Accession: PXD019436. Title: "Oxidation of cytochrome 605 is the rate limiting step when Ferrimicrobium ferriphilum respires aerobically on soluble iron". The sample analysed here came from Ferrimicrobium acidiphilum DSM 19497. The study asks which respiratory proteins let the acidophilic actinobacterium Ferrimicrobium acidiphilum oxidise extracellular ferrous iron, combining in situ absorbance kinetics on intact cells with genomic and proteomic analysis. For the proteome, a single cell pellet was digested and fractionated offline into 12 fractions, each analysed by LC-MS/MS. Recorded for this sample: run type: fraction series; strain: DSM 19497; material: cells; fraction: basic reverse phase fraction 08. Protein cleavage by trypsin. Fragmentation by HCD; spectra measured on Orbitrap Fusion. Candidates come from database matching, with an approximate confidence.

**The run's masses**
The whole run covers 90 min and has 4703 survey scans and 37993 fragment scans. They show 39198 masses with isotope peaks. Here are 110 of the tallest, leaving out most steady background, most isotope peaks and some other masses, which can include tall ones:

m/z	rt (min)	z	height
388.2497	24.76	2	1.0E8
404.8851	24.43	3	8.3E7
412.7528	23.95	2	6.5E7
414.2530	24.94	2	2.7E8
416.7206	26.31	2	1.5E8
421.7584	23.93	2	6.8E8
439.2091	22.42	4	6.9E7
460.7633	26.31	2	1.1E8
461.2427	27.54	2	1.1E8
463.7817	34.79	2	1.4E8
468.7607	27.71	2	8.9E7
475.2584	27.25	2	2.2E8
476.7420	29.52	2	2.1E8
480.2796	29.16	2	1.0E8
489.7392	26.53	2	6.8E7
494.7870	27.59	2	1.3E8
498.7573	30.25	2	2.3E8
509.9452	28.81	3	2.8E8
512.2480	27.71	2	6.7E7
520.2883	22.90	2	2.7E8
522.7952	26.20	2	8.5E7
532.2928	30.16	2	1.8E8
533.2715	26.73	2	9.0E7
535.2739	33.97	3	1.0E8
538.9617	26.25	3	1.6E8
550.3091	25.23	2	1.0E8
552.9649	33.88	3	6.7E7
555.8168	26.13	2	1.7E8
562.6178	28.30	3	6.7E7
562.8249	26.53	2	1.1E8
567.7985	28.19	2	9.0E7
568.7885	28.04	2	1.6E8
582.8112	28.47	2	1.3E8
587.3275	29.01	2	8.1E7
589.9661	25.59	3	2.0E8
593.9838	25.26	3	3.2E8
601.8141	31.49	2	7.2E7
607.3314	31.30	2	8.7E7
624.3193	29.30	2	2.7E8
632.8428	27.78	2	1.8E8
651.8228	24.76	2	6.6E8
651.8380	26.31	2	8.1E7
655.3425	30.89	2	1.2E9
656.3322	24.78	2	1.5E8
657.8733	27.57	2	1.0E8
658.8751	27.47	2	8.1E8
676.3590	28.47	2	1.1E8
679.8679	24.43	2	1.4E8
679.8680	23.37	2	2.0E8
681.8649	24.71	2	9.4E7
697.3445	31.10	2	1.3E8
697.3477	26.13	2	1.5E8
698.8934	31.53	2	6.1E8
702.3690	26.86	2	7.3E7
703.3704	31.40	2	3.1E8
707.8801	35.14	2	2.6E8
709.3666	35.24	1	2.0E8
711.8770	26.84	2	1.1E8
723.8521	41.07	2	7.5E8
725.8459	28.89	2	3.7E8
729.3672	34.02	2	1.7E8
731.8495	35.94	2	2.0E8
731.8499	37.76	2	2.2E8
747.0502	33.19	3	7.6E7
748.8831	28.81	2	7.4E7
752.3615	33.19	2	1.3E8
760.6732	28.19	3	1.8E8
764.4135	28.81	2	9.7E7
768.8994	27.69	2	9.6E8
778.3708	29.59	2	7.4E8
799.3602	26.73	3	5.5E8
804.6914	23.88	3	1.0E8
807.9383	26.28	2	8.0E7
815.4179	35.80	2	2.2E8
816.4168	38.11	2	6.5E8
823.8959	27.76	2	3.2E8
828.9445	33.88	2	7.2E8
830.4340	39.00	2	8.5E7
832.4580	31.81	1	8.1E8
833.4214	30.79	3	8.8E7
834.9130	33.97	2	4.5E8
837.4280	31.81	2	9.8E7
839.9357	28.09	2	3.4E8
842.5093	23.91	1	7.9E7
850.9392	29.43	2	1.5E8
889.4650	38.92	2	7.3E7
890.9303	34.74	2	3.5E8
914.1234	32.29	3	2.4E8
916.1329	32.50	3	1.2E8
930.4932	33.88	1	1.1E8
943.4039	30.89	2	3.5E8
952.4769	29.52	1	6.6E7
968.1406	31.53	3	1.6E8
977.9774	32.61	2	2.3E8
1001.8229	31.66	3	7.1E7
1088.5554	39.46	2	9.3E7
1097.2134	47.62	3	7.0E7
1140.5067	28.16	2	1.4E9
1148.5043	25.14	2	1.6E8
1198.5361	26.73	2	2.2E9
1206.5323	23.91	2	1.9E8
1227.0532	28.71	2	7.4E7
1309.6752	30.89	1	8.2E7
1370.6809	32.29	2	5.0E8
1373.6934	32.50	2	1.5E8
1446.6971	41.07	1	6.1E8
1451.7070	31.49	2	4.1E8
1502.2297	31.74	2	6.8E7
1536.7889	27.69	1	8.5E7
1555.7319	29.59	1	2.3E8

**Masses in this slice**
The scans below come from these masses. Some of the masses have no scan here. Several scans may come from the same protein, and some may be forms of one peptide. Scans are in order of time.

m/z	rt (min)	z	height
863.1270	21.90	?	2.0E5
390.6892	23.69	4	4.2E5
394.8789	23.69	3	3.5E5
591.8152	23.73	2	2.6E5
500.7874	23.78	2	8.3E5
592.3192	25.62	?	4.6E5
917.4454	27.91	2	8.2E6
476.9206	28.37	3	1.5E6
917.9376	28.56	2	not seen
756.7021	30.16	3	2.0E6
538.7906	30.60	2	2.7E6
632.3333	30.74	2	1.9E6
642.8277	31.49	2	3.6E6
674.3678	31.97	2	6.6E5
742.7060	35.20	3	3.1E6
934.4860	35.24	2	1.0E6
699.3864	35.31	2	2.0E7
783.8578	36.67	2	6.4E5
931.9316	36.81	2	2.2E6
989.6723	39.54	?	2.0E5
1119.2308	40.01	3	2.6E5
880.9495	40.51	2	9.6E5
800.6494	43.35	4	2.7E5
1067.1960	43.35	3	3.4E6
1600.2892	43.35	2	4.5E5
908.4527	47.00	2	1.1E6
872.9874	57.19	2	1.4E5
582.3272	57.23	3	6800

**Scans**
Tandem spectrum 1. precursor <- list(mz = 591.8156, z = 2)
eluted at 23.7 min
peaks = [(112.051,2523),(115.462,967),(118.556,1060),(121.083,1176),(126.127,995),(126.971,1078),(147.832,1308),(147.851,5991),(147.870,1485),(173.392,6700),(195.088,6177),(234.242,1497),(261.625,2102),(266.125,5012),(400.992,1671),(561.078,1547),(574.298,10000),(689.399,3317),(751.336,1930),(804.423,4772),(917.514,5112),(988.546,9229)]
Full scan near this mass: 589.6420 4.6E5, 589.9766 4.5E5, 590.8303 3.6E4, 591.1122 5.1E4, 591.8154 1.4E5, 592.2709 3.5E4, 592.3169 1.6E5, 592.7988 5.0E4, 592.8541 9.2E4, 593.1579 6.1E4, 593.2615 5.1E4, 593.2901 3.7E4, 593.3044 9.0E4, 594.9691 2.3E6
ID: GHALDGSGISLR (0.90)
Peak assignments: [(195.09, "b_2"), (266.13, "b_3"), (689.40, "y_7"), (804.42, "y_8"), (917.51, "y_9"), (988.55, "y_10")]

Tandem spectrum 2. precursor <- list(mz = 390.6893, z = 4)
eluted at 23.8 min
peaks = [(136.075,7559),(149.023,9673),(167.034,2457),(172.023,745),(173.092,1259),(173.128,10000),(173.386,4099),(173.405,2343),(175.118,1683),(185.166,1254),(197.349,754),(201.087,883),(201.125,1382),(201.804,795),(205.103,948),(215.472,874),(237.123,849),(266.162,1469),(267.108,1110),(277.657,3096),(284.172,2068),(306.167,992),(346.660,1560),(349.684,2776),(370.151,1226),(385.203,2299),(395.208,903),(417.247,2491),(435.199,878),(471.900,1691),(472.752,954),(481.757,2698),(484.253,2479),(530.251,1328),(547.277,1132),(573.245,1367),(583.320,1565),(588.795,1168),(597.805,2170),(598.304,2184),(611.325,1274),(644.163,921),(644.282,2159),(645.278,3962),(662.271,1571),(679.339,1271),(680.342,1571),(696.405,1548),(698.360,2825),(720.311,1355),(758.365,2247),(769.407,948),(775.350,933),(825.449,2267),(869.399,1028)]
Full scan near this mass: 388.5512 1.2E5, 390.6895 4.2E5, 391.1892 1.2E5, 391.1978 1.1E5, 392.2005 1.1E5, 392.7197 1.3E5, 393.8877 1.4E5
ID: FDRDWAASGHLER (0.99)
Peak assignments: [(175.12, "y_1"), (277.66, "y_4++"), (306.17, "y_5++"), (349.68, "y_6++"), (385.20, "y_7++"), (417.25, "y_3"), (611.33, "y_5"), (698.36, "y_6"), (720.31, "b_5")]

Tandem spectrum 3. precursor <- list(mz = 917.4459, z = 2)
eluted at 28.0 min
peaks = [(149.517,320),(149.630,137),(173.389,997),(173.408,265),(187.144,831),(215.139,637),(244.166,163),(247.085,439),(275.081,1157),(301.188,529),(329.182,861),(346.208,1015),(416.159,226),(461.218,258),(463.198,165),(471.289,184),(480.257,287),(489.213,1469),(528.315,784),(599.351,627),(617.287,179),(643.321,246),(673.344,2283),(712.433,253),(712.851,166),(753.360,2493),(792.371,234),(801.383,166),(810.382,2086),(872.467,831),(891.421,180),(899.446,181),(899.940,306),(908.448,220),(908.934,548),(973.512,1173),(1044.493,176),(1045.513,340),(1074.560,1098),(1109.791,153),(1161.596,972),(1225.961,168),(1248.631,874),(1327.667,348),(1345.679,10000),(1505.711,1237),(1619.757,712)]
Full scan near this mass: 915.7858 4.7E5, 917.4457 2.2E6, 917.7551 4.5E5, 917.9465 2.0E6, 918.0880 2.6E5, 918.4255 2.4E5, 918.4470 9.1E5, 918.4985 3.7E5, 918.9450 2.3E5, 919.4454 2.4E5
ID: TINC[+57.0215]PSSTTC[+57.0215]LAGGLGPK (0.99)
Peak assignments: [(187.14, "a_2"), (215.14, "b_2"), (244.17, "y_2"), (247.09, "internal-NC[+57.0215]-CO"), (275.08, "internal-NC[+57.0215]"), (301.19, "y_3"), (329.18, "b_3"), (461.22, "a_4"), (471.29, "y_5"), (489.21, "b_4"), (528.32, "y_6"), (599.35, "y_7"), (673.34, "y_14++"), (712.43, "y_8"), (753.36, "y_15++"), (801.38, "y_16-H2O++"), (810.38, "y_16++"), (872.47, "y_9"), (908.45, "precursor-H2O++"), (908.93, "precursor-NH3++"), (973.51, "y_10"), (1074.56, "y_11"), (1161.60, "y_12"), (1248.63, "y_13"), (1327.67, "y_14-H2O"), (1345.68, "y_14"), (1505.71, "y_15"), (1619.76, "y_16")]

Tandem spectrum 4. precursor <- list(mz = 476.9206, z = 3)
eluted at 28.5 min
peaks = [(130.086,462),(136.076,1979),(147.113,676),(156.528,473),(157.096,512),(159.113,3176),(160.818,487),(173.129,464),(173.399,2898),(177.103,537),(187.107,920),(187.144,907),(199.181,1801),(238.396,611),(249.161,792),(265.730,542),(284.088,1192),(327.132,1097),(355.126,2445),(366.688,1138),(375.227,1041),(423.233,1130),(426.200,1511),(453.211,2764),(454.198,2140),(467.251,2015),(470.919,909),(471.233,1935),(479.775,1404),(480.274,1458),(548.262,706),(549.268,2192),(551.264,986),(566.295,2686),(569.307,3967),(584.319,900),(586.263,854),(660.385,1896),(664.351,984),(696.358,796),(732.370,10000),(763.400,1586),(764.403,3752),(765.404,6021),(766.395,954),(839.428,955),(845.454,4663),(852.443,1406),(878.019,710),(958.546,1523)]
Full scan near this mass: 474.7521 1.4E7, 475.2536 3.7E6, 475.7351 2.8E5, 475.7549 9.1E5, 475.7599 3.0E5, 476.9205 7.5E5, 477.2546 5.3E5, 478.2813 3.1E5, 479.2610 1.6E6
ID: QGDAVLLYGHLDK (0.99)
Peak assignments: [(130.09, "y_1-NH3"), (136.08, "imm Y"), (147.11, "y_1"), (284.09, "b_3-NH3"), (355.13, "b_4-NH3"), (366.69, "y_6++"), (375.23, "y_3"), (423.23, "y_7++"), (453.21, "b_5-H2O"), (454.20, "b_5-NH3"), (470.92, "precursor-H2O+++"), (479.78, "y_8++"), (480.27, "y_8++ iso1"), (566.30, "b_6-H2O"), (569.31, "y_5"), (584.32, "b_11++"), (732.37, "y_6"), (845.45, "y_7"), (958.55, "y_8")]

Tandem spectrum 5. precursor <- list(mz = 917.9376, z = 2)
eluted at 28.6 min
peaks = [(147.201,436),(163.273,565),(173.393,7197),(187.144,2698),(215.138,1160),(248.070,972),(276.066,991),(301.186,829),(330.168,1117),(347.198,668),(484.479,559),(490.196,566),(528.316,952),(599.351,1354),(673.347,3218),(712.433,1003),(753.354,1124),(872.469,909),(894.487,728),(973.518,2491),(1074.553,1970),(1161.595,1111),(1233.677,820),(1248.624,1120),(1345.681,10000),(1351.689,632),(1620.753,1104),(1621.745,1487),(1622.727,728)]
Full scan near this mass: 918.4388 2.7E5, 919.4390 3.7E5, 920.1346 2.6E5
Relative to scan 3, the neutral mass is about 0.98 Da heavier. Recurring here: that scan's y_9, y_10, y_11, y_12, y_13, y_14, y_14++ and y_15++. Shifted by that mass: scan 3's b_3 to 330.17, b_4 to 490.20, y_16 to 1620.75.
ID: TIN[+0.9840]C[+57.0215]PSSTTC[+57.0215]LAGGLGPK (0.99)
Peak assignments: [(187.14, "a_2"), (215.14, "b_2"), (248.07, "internal-N[+0.9840]C[+57.0215]-CO"), (276.07, "internal-N[+0.9840]C[+57.0215]"), (301.19, "y_3"), (330.17, "b_3"), (490.20, "b_4"), (528.32, "y_6"), (599.35, "y_7"), (673.35, "y_14++"), (712.43, "y_8"), (753.35, "y_15++"), (872.47, "y_9"), (973.52, "y_10"), (1074.55, "y_11"), (1161.60, "y_12"), (1248.62, "y_13"), (1345.68, "y_14"), (1620.75, "y_16"), (1621.75, "y_16 iso1")]

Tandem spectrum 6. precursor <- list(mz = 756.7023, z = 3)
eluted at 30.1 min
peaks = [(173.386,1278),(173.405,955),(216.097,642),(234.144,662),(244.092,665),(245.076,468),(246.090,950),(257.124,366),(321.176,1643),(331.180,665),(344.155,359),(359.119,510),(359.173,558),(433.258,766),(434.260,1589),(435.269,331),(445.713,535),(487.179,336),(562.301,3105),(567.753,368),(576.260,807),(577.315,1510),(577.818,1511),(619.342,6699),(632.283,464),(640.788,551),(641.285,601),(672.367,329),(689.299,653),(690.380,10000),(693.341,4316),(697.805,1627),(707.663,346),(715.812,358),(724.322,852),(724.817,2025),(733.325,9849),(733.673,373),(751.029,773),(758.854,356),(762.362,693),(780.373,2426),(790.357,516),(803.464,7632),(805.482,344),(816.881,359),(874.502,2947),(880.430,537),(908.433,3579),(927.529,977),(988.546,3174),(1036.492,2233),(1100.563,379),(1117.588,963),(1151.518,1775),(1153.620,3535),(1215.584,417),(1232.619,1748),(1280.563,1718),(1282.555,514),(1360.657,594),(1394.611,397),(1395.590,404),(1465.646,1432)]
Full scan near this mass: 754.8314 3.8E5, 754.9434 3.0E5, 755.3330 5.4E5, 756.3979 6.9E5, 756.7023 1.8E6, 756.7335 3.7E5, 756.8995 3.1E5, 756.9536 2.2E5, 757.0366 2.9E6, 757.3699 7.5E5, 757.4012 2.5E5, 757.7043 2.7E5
ID: RYLEMSQQDENALAGQLSSK (0.99)
Peak assignments: [(216.10, "internal-SQ"), (234.14, "y_2"), (244.09, "internal-QD"), (245.08, "internal-DE"), (257.12, "internal-QQ"), (321.18, "y_3"), (344.16, "internal-SQQ"), (359.12, "internal-DEN"), (433.26, "b_3"), (434.26, "y_4"), (445.71, "b_7-H2O++"), (487.18, "internal-QDEN"), (562.30, "b_4"), (567.75, "b_9-NH3++"), (576.26, "b_9++"), (619.34, "y_6"), (640.79, "b_10++"), (641.29, "b_10++ iso1"), (672.37, "y_7-H2O"), (689.30, "b_11-NH3++"), (690.38, "y_7"), (693.34, "b_5"), (697.81, "b_11++"), (724.32, "b_12-H2O++"), (724.82, "b_12-NH3++"), (733.33, "b_12++"), (751.03, "precursor-NH3+++"), (762.36, "b_6-H2O"), (780.37, "b_6"), (803.46, "y_8"), (874.50, "y_9"), (908.43, "b_7"), (988.55, "y_10"), (1036.49, "b_8"), (1100.56, "y_11-NH3"), (1117.59, "y_11"), (1151.52, "b_9"), (1215.58, "y_12-NH3"), (1232.62, "y_12"), (1280.56, "b_10"), (1394.61, "b_11"), (1465.65, "b_12")]

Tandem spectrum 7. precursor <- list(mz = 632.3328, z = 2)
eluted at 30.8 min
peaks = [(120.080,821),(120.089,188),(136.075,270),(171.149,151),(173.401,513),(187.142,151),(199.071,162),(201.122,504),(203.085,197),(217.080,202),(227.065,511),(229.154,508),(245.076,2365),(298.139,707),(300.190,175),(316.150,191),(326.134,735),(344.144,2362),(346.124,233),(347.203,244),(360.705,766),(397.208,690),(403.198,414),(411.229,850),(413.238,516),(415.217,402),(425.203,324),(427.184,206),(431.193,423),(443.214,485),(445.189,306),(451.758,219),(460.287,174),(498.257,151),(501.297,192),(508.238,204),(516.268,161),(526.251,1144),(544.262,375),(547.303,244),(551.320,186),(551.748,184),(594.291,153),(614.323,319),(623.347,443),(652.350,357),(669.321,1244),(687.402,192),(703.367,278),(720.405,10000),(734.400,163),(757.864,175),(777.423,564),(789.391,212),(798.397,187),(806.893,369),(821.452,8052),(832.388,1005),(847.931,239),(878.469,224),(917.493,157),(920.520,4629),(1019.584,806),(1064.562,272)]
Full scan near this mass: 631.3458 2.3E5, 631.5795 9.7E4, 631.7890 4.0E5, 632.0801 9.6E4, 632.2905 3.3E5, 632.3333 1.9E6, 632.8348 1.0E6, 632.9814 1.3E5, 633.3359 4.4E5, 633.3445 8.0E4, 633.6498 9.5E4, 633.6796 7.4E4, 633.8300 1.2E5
ID: EDVVTPYLTAR (0.99)
Peak assignments: [(136.08, "imm Y"), (201.12, "internal-VT"), (217.08, "a_2"), (227.07, "b_2-H2O"), (245.08, "b_2"), (300.19, "internal-VVT"), (316.15, "a_3"), (326.13, "b_3-H2O"), (344.14, "b_3"), (347.20, "y_3"), (360.71, "y_6++"), (411.23, "y_7++"), (415.22, "a_4"), (425.20, "b_4-H2O"), (443.21, "b_4"), (451.76, "y_8-H2O++"), (460.29, "y_4"), (501.30, "y_9-H2O++"), (516.27, "a_5"), (526.25, "b_5-H2O"), (544.26, "b_5"), (623.35, "y_5"), (703.37, "y_6-NH3"), (720.41, "y_6"), (821.45, "y_7"), (920.52, "y_8"), (1019.58, "y_9")]

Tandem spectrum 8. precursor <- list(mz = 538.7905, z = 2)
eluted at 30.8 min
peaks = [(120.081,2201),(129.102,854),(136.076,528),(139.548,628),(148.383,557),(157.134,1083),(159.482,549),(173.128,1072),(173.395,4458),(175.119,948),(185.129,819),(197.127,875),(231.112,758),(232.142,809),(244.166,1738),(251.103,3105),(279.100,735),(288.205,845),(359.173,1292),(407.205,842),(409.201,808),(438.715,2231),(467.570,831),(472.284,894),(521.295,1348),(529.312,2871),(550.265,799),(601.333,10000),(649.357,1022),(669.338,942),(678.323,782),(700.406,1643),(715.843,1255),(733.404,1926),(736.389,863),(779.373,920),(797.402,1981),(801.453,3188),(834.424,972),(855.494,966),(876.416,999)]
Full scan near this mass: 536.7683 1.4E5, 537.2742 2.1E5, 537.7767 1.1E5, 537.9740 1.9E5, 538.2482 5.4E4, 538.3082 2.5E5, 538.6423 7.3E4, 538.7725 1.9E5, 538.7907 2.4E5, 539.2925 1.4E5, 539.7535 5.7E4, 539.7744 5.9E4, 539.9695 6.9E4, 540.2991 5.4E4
ID: GAFTVPSELR (0.99)
Peak assignments: [(120.08, "imm F"), (175.12, "y_1"), (288.21, "y_2"), (359.17, "b_4-H2O"), (601.33, "y_5"), (700.41, "y_6"), (801.45, "y_7")]

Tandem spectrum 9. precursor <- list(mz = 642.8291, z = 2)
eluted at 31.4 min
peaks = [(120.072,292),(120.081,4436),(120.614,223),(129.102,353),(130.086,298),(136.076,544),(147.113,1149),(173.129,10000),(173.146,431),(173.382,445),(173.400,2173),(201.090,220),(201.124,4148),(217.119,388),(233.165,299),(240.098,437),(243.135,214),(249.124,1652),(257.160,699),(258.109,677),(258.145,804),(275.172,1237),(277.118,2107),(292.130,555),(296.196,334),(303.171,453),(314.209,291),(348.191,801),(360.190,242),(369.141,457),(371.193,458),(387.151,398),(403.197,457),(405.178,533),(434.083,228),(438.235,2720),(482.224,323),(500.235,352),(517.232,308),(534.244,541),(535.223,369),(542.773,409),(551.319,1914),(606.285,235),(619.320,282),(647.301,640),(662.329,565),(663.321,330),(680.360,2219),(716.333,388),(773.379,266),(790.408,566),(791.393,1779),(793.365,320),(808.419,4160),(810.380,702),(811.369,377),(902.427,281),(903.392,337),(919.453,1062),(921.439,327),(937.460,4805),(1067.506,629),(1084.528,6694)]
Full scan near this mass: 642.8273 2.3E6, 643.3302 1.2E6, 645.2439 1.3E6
ID: SLFEQQ[+0.9840]LYQK (0.98)
Peak assignments: [(120.08, "imm F"), (129.10, "y_1-H2O"), (130.09, "y_1-NH3"), (136.08, "imm Y"), (147.11, "y_1"), (173.13, "a_2"), (201.12, "b_2"), (240.10, "internal-EQ-H2O"), (243.14, "internal-Q[+0.9840]L"), (249.12, "internal-FE-CO"), (257.16, "y_2-H2O"), (258.11, "internal-EQ"), (258.15, "y_2-NH3"), (275.17, "y_2"), (277.12, "internal-FE"), (292.13, "internal-YQ"), (348.19, "b_3"), (369.14, "internal-EQQ[+0.9840]-H2O"), (371.19, "internal-QQ[+0.9840]L"), (387.15, "internal-EQQ[+0.9840]"), (405.18, "internal-FEQ"), (438.24, "y_3"), (500.24, "internal-EQQ[+0.9840]L"), (542.77, "y_8++"), (551.32, "y_4"), (680.36, "y_5"), (791.39, "y_6-NH3"), (808.42, "y_6"), (919.45, "y_7-H2O"), (937.46, "y_7"), (1067.51, "y_8-NH3"), (1084.53, "y_8")]

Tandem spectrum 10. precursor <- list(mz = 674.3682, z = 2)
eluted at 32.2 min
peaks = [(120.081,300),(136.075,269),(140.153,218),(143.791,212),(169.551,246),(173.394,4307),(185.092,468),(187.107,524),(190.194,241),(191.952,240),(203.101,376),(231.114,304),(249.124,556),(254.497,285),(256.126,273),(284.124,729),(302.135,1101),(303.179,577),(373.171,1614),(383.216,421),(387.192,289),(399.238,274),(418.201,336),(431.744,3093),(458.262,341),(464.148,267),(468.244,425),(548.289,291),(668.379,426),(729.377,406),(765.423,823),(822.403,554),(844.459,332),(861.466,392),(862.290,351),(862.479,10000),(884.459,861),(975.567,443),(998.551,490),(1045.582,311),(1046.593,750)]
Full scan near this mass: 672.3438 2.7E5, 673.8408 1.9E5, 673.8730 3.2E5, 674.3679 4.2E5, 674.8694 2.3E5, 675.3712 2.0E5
ID: DSVALPPGPELPR (0.90)
Peak assignments: [(187.11, "internal-SV"), (284.12, "b_3-H2O"), (302.14, "b_3"), (373.17, "b_4"), (383.22, "y_7++"), (431.74, "y_8++"), (468.24, "b_5-H2O"), (668.38, "y_6"), (765.42, "y_7"), (844.46, "y_8-H2O"), (862.48, "y_8"), (975.57, "y_9"), (1046.59, "y_10")]

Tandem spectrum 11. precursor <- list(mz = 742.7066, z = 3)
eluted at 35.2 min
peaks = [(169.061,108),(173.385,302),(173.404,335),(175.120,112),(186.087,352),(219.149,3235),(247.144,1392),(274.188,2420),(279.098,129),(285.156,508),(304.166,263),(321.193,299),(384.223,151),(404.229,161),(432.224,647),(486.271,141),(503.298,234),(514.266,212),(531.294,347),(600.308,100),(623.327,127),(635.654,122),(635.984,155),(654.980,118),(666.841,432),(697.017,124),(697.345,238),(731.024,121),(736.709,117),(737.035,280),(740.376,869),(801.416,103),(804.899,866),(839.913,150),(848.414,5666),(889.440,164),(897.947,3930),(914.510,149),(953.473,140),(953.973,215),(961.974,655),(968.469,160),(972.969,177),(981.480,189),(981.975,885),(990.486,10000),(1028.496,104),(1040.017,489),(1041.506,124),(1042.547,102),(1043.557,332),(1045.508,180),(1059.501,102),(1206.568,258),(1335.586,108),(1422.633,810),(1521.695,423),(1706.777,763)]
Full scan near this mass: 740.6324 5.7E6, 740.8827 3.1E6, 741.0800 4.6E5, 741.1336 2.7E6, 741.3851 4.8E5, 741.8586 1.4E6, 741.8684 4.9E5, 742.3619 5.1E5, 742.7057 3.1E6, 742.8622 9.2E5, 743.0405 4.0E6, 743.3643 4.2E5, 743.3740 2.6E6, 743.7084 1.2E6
ID: FVGQVSEFSTVEELREDVR (0.99)
Peak assignments: [(175.12, "y_1"), (186.09, "internal-GQ"), (219.15, "a_2"), (247.14, "b_2"), (274.19, "y_2"), (285.16, "internal-VGQ"), (304.17, "b_3"), (384.22, "internal-VGQV"), (404.23, "a_4"), (432.22, "b_4"), (503.30, "a_5"), (514.27, "b_5-NH3"), (531.29, "b_5"), (600.31, "b_6-H2O"), (623.33, "y_10++"), (666.84, "y_11++"), (736.71, "precursor-H2O+++"), (737.04, "precursor-NH3+++"), (740.38, "y_12++"), (804.90, "y_13++"), (848.41, "y_14++"), (889.44, "y_15-NH3++"), (897.95, "y_15++"), (953.47, "y_16-NH3++"), (953.97, "y_16-NH3++ iso1"), (961.97, "y_16++"), (981.98, "y_17-NH3++"), (990.49, "y_17++"), (1028.50, "y_8-NH3"), (1040.02, "y_18++"), (1422.63, "b_13-NH3")]

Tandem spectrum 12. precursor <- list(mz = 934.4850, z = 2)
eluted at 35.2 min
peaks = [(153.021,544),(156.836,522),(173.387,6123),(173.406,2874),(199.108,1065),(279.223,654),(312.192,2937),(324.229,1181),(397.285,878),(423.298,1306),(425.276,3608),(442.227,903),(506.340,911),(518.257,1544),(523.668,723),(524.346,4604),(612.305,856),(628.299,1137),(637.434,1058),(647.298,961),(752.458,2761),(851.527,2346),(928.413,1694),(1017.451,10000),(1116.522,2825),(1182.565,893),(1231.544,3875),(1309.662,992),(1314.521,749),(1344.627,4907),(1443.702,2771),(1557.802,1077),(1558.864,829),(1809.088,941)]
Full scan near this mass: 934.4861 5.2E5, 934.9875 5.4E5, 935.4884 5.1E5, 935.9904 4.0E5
ID: TPLLVIDVPASDEKQGDA (0.99)
Peak assignments: [(199.11, "b_2"), (312.19, "b_3"), (324.23, "internal-PLL"), (397.29, "a_4"), (423.30, "internal-PLLV"), (425.28, "b_4"), (506.34, "b_5-H2O"), (518.26, "y_5"), (524.35, "b_5"), (637.43, "b_6"), (647.30, "y_6"), (752.46, "b_7"), (851.53, "b_8"), (1017.45, "y_10"), (1116.52, "y_11"), (1231.54, "y_12"), (1344.63, "y_13"), (1443.70, "y_14")]

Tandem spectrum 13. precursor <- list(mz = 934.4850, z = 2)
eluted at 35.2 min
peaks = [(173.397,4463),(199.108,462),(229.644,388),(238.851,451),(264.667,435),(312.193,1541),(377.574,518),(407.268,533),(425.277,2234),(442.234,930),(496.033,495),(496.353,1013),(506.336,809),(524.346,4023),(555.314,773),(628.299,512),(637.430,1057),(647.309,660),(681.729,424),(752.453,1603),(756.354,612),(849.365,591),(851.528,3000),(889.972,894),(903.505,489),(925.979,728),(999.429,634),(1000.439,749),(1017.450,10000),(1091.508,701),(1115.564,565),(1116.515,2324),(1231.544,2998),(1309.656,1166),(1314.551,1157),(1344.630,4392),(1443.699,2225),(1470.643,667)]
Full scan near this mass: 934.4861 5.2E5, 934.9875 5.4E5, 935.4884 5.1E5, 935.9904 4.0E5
Same precursor as scan 12 and at about the same time. Recurring here: scan 12's b_6, b_7, b_8, y_10, y_11, y_12, y_13 and y_14.
ID: TPLLVIDVPASDEKQGDA (0.99)
Peak assignments: [(199.11, "b_2"), (312.19, "b_3"), (407.27, "b_4-H2O"), (425.28, "b_4"), (496.35, "a_5"), (506.34, "b_5-H2O"), (524.35, "b_5"), (628.30, "internal-PASDEK"), (637.43, "b_6"), (752.45, "b_7"), (849.37, "y_8"), (851.53, "b_8"), (889.97, "b_17++"), (925.98, "precursor-NH3++"), (1017.45, "y_10"), (1116.52, "y_11"), (1231.54, "y_12"), (1344.63, "y_13"), (1443.70, "y_14")]

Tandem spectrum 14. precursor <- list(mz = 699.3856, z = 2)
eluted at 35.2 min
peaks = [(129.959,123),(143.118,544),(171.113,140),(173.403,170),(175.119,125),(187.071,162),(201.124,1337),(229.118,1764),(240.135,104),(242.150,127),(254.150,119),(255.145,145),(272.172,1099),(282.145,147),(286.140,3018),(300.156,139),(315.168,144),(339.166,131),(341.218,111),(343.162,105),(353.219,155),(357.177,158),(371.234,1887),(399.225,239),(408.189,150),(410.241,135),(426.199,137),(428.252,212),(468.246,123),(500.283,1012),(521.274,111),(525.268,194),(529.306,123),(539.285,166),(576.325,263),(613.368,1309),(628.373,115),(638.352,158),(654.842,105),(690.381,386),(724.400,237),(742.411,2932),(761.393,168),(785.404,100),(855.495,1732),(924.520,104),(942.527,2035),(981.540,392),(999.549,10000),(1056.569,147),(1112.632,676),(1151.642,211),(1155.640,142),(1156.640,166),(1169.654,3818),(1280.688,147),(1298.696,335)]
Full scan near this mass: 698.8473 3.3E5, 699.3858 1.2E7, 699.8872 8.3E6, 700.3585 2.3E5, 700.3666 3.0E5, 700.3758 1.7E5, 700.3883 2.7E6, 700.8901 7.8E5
ID: VEGIGSIEIEVPR (0.99)
Peak assignments: [(143.12, "internal-GI-CO"), (171.11, "internal-GI"), (175.12, "y_1"), (187.07, "internal-EG"), (201.12, "a_2"), (229.12, "b_2"), (255.15, "y_2-NH3"), (272.17, "y_2"), (282.15, "internal-EGI-H2O"), (286.14, "b_3"), (300.16, "internal-EGI"), (315.17, "internal-GIGS"), (357.18, "internal-EGIG"), (399.23, "b_4"), (428.25, "y_7++"), (500.28, "y_4"), (525.27, "b_6-H2O"), (576.33, "y_11-H2O++"), (613.37, "y_5"), (638.35, "b_7-H2O"), (690.38, "precursor-H2O++"), (724.40, "y_6-H2O"), (742.41, "y_6"), (785.40, "b_8"), (855.50, "y_7"), (924.52, "y_8-H2O"), (942.53, "y_8"), (981.54, "y_9-H2O"), (999.55, "y_9"), (1112.63, "y_10"), (1151.64, "y_11-H2O"), (1169.65, "y_11"), (1280.69, "y_12-H2O"), (1298.70, "y_12")]
Further peaks fit a co-eluting peptide: IQVIADEVGPSLR [z=2] - b_2 242.15, b_3 341.22, y_5 529.31, y_10 1056.57, y_11 1155.64

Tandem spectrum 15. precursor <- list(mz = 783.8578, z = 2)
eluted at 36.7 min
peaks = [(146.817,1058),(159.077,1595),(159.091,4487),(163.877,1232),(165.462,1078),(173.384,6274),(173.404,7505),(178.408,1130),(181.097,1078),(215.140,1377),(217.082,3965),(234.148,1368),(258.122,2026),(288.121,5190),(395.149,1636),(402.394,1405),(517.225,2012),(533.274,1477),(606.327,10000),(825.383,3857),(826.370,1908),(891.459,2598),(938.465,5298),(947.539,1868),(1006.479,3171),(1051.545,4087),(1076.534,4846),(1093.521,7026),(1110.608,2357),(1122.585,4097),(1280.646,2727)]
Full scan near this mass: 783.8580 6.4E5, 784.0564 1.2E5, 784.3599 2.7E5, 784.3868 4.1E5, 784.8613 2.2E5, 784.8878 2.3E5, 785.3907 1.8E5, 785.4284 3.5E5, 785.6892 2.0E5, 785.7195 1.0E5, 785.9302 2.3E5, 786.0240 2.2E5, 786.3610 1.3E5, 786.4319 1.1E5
ID: TDAWSDGLDPFQSK (0.99)
Peak assignments: [(159.09, "imm W"), (217.08, "b_2"), (234.15, "y_2"), (288.12, "b_3"), (606.33, "y_5"), (891.46, "y_8"), (1006.48, "y_9"), (1093.52, "y_10")]

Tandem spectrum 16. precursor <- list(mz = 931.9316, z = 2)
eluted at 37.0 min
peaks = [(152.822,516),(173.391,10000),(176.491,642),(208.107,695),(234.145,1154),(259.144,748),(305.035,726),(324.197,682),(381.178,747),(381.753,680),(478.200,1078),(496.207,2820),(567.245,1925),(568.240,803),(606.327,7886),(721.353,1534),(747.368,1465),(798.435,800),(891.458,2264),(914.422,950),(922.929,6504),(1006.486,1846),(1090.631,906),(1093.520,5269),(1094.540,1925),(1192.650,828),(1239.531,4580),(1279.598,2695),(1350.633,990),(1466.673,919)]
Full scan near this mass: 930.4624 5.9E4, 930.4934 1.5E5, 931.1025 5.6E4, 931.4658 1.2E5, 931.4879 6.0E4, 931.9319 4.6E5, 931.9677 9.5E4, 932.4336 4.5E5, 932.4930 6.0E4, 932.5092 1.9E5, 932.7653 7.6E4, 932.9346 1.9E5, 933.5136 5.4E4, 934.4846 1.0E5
Compared with scan 15, the neutral mass is about 296.15 Da heavier. The peaks in common include scan 15's y_2, y_5, y_8, y_9 and y_10.
ID: QPATDAWSDGLDPFQSK (0.99)
Peak assignments: [(208.11, "b_2-H2O"), (234.15, "y_2"), (381.18, "b_4-NH3"), (496.21, "b_5-NH3"), (567.25, "b_6-NH3"), (606.33, "y_5"), (721.35, "y_6"), (891.46, "y_8"), (922.93, "precursor-H2O++"), (1006.49, "y_9"), (1093.52, "y_10"), (1239.53, "b_12-H2O"), (1279.60, "y_11"), (1350.63, "y_12")]

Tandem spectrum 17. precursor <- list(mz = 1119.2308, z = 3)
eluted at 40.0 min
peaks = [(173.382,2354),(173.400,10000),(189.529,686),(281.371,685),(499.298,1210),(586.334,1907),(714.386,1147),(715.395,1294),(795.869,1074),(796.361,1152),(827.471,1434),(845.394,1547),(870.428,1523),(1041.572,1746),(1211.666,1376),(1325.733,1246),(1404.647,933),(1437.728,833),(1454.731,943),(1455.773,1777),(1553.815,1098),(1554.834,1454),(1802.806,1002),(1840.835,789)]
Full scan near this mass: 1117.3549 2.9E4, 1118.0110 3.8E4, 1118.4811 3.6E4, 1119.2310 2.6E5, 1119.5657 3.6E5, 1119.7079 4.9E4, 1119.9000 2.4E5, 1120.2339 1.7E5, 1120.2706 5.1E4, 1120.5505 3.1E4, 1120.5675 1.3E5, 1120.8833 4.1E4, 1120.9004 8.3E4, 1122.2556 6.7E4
ID: REAVEDAVQENYEGVIVENGLDVIQSPNLR (0.90)
Peak assignments: [(499.30, "y_4"), (586.33, "y_5"), (714.39, "y_6"), (795.87, "b_14++"), (827.47, "y_7"), (845.39, "b_15++"), (870.43, "b_8"), (1041.57, "y_9"), (1211.67, "y_11"), (1325.73, "y_12"), (1404.65, "b_12"), (1437.73, "y_13-NH3"), (1454.73, "y_13"), (1553.82, "y_14")]

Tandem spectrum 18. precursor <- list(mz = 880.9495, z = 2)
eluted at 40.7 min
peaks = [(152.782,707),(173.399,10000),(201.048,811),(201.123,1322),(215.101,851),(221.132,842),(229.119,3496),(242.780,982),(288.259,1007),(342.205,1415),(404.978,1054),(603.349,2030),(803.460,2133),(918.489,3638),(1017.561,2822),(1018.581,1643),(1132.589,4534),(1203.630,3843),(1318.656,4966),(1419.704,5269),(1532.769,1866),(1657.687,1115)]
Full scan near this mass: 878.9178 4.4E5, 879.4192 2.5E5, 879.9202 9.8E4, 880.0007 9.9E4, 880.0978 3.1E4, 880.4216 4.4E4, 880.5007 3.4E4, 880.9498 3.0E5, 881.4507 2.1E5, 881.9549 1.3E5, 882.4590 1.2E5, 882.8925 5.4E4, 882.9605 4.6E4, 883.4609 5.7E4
ID: VELTN[+0.9840]ADVDTVIDSIR (0.99)
Peak assignments: [(201.12, "a_2"), (229.12, "b_2"), (342.21, "b_3"), (603.35, "y_5"), (803.46, "y_7"), (918.49, "y_8"), (1017.56, "y_9"), (1132.59, "y_10"), (1203.63, "y_11"), (1318.66, "y_12"), (1419.70, "y_13"), (1532.77, "y_14")]

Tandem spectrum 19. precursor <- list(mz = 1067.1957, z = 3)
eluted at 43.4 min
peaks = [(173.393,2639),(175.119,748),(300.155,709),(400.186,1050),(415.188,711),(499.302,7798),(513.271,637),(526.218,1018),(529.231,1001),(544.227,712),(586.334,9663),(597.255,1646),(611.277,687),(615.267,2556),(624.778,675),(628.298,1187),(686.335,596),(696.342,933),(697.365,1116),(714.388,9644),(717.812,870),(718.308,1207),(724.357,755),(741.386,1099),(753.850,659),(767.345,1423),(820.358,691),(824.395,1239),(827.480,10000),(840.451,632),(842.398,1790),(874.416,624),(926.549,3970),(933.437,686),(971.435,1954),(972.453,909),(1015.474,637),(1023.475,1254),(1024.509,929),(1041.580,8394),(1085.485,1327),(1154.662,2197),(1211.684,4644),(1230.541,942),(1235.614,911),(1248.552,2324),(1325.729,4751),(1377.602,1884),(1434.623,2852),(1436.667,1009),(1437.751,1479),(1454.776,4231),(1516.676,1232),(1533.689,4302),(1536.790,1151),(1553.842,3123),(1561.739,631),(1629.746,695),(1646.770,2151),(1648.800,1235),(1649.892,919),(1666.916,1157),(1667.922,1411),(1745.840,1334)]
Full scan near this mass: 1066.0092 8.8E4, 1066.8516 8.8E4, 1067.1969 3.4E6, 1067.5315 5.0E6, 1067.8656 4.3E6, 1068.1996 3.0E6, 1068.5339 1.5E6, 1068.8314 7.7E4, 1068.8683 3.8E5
Relative to scan 17, this peptide measures about 156.11 Da lighter. Shared peaks include that scan's y_4, y_5, y_6, y_7, y_9, y_11, y_12 and y_14. Moved by the same mass: that scan's b_12 to 1248.55 (b_11 here).
ID: EAVEDAVQENYEGVIVENGLDVIQSPNLR (0.98)
Peak assignments: [(175.12, "y_1"), (300.16, "b_3"), (400.19, "internal-VENG"), (415.19, "internal-AVED"), (499.30, "y_4"), (526.22, "b_5-H2O"), (544.23, "b_5"), (586.33, "y_5"), (597.26, "b_6-H2O"), (615.27, "b_6"), (697.37, "y_6-NH3"), (714.39, "y_6"), (824.40, "b_8-H2O"), (827.48, "y_7"), (842.40, "b_8"), (926.55, "y_8"), (971.44, "b_9"), (1041.58, "y_9"), (1085.49, "b_10"), (1154.66, "y_10"), (1211.68, "y_11"), (1230.54, "b_11-H2O"), (1248.55, "b_11"), (1325.73, "y_12"), (1377.60, "b_12"), (1434.62, "b_13"), (1437.75, "y_13-NH3"), (1454.78, "y_13"), (1516.68, "b_14-NH3"), (1533.69, "b_14"), (1536.79, "y_14-NH3"), (1553.84, "y_14"), (1629.75, "b_15-NH3"), (1646.77, "b_15"), (1649.89, "y_15-NH3"), (1666.92, "y_15"), (1667.92, "y_15 iso1"), (1745.84, "b_16")]

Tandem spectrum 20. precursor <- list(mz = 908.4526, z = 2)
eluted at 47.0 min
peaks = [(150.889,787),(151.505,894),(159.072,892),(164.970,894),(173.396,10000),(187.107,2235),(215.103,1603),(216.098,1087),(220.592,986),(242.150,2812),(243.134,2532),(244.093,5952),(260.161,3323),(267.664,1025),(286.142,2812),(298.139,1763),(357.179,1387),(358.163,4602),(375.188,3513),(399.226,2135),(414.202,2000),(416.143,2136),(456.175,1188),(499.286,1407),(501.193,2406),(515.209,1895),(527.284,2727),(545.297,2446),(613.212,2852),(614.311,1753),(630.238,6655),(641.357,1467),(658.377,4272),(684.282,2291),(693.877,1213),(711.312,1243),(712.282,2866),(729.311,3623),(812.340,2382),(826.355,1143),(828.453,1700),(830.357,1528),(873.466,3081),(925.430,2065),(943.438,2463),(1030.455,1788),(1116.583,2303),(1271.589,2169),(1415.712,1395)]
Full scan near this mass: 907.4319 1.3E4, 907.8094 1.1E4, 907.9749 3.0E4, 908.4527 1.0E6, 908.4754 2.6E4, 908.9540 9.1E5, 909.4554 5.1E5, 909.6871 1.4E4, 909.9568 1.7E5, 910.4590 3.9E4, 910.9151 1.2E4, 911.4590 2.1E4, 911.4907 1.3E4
ID: DVDGNEVTLSQLGLDQL (0.99)
Peak assignments: [(187.11, "a_2"), (215.10, "b_2"), (216.10, "internal-SQ"), (242.15, "y_2-H2O"), (243.13, "y_2-NH3"), (244.09, "internal-NE"), (260.16, "y_2"), (286.14, "internal-GLD"), (357.18, "y_3-H2O"), (358.16, "y_3-NH3"), (375.19, "y_3"), (399.23, "internal-LGLD"), (414.20, "internal-GLDQ"), (416.14, "internal-DGNE"), (501.19, "b_5"), (527.28, "y_5-H2O"), (545.30, "y_5"), (613.21, "b_6-NH3"), (630.24, "b_6"), (641.36, "y_6-NH3"), (658.38, "y_6"), (712.28, "b_7-NH3"), (729.31, "b_7"), (812.34, "b_8-H2O"), (830.36, "b_8"), (873.47, "y_8"), (925.43, "b_9-H2O"), (943.44, "b_9"), (1030.46, "b_10")]

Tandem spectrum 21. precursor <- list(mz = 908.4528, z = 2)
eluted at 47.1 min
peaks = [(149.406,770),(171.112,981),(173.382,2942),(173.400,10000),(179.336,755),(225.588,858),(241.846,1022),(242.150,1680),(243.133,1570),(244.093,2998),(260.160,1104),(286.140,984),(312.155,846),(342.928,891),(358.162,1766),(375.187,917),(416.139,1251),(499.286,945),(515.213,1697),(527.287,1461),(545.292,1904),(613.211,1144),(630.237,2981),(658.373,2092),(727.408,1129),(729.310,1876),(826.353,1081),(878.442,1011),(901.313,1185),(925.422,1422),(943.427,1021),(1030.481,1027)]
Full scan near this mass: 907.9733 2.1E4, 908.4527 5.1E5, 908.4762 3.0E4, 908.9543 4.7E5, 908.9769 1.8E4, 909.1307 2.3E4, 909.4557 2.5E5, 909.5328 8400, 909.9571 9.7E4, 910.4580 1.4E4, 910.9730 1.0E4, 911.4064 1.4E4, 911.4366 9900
The same precursor as scan 20 and at about the same time. Recurring here: scan 20's b_6, b_7, b_9, y_2, y_3, y_5 and y_6.
ID: DVDGNEVTLSQLGLDQL (0.99)
Peak assignments: [(242.15, "y_2-H2O"), (243.13, "y_2-NH3"), (260.16, "y_2"), (286.14, "internal-GLD"), (358.16, "y_3-NH3"), (375.19, "y_3"), (416.14, "internal-DGNE"), (527.29, "y_5-H2O"), (545.29, "y_5"), (613.21, "b_6-NH3"), (630.24, "b_6"), (658.37, "y_6"), (729.31, "b_7"), (925.42, "b_9-H2O"), (943.43, "b_9"), (1030.48, "b_10")]

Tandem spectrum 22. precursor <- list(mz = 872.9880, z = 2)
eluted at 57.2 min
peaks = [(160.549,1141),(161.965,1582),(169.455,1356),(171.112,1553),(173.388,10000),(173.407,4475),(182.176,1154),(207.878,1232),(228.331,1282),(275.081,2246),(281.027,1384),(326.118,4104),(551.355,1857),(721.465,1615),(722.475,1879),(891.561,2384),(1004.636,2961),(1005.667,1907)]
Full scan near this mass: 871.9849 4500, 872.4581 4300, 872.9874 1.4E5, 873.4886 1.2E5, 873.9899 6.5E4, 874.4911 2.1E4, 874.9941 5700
ID: VALPLGLGGLISTINC[+57.0215]F (0.90)
Peak assignments: [(171.11, "b_2"), (326.12, "y_2"), (551.36, "b_6"), (721.47, "b_8"), (891.56, "b_10"), (1004.64, "b_11")]

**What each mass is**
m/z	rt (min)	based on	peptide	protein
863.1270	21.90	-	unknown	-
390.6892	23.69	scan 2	FDRDWAASGHLER	Peptidase M20 dimerisation domain-containing protein (A0A0D8FQP2)
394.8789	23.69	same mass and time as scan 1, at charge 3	GHALDGSGISLR	tig
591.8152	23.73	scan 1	GHALDGSGISLR	tig
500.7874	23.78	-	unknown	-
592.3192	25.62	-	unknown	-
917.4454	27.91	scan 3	TINC[+57.0215]PSSTTC[+57.0215]LAGGLGPK	Ycf48-like protein (A0A0D8FWB3)
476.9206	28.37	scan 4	QGDAVLLYGHLDK	Peptidase M20 dimerisation domain-containing protein (A0A0D8FQP2)
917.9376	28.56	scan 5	TIN[+0.9840]C[+57.0215]PSSTTC[+57.0215]LAGGLGPK	Ycf48-like protein (A0A0D8FWB3)
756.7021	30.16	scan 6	RYLEMSQQDENALAGQLSSK	tig
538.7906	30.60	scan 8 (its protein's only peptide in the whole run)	GAFTVPSELR	Uncharacterized protein (A0A0D8FYR8) (rests on one peptide)
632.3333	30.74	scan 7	EDVVTPYLTAR	tig
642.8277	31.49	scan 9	SLFEQQ[+0.9840]LYQK	tig
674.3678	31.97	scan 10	DSVALPPGPELPR	Ycf48-like protein (A0A0D8FWB3)
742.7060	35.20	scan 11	FVGQVSEFSTVEELREDVR	tig
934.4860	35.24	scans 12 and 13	TPLLVIDVPASDEKQGDA	Peptidase M20 dimerisation domain-containing protein (A0A0D8FQP2)
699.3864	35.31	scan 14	VEGIGSIEIEVPR	tig
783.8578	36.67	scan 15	TDAWSDGLDPFQSK	Peptidase M20 dimerisation domain-containing protein (A0A0D8FQP2)
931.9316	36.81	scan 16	QPATDAWSDGLDPFQSK	Peptidase M20 dimerisation domain-containing protein (A0A0D8FQP2)
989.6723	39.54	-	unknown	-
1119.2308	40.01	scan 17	REAVEDAVQENYEGVIVENGLDVIQSPNLR	tig
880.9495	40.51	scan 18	VELTN[+0.9840]ADVDTVIDSIR	tig
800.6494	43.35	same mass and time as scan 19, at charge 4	EAVEDAVQENYEGVIVENGLDVIQSPNLR	tig
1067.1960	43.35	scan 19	EAVEDAVQENYEGVIVENGLDVIQSPNLR	tig
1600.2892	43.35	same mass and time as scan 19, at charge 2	EAVEDAVQENYEGVIVENGLDVIQSPNLR	tig
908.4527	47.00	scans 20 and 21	DVDGNEVTLSQLGLDQL	tig
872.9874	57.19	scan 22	VALPLGLGGLISTINC[+57.0215]F	Ycf48-like protein (A0A0D8FWB3)
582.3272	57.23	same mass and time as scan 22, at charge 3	VALPLGLGGLISTINC[+57.0215]F	Ycf48-like protein (A0A0D8FWB3)

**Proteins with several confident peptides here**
- Scans 1, 6, 7, 9, 11, 14, 17, 18, 19, 20 and 21: 10 peptides of Trigger factor (tig, A0A0D8FY46). These scans cover residues 66-95, 119-147, 178-188, 253-271, 284-293, 320-351 and 427-443 of its 460 residues.
- Scans 2, 4, 12, 13, 15 and 16: 5 peptides of Peptidase M20 dimerisation domain-containing protein (FEAC_27960, A0A0D8FQP2). These scans cover residues 33-45 and 73-116 of its 468 residues.
- Scans 3, 5, 10 and 22: 3 peptides of Ycf48-like protein (hcf1361, A0A0D8FWB3). These scans cover residues 67-83, 262-274 and 282-299 of its 456 residues.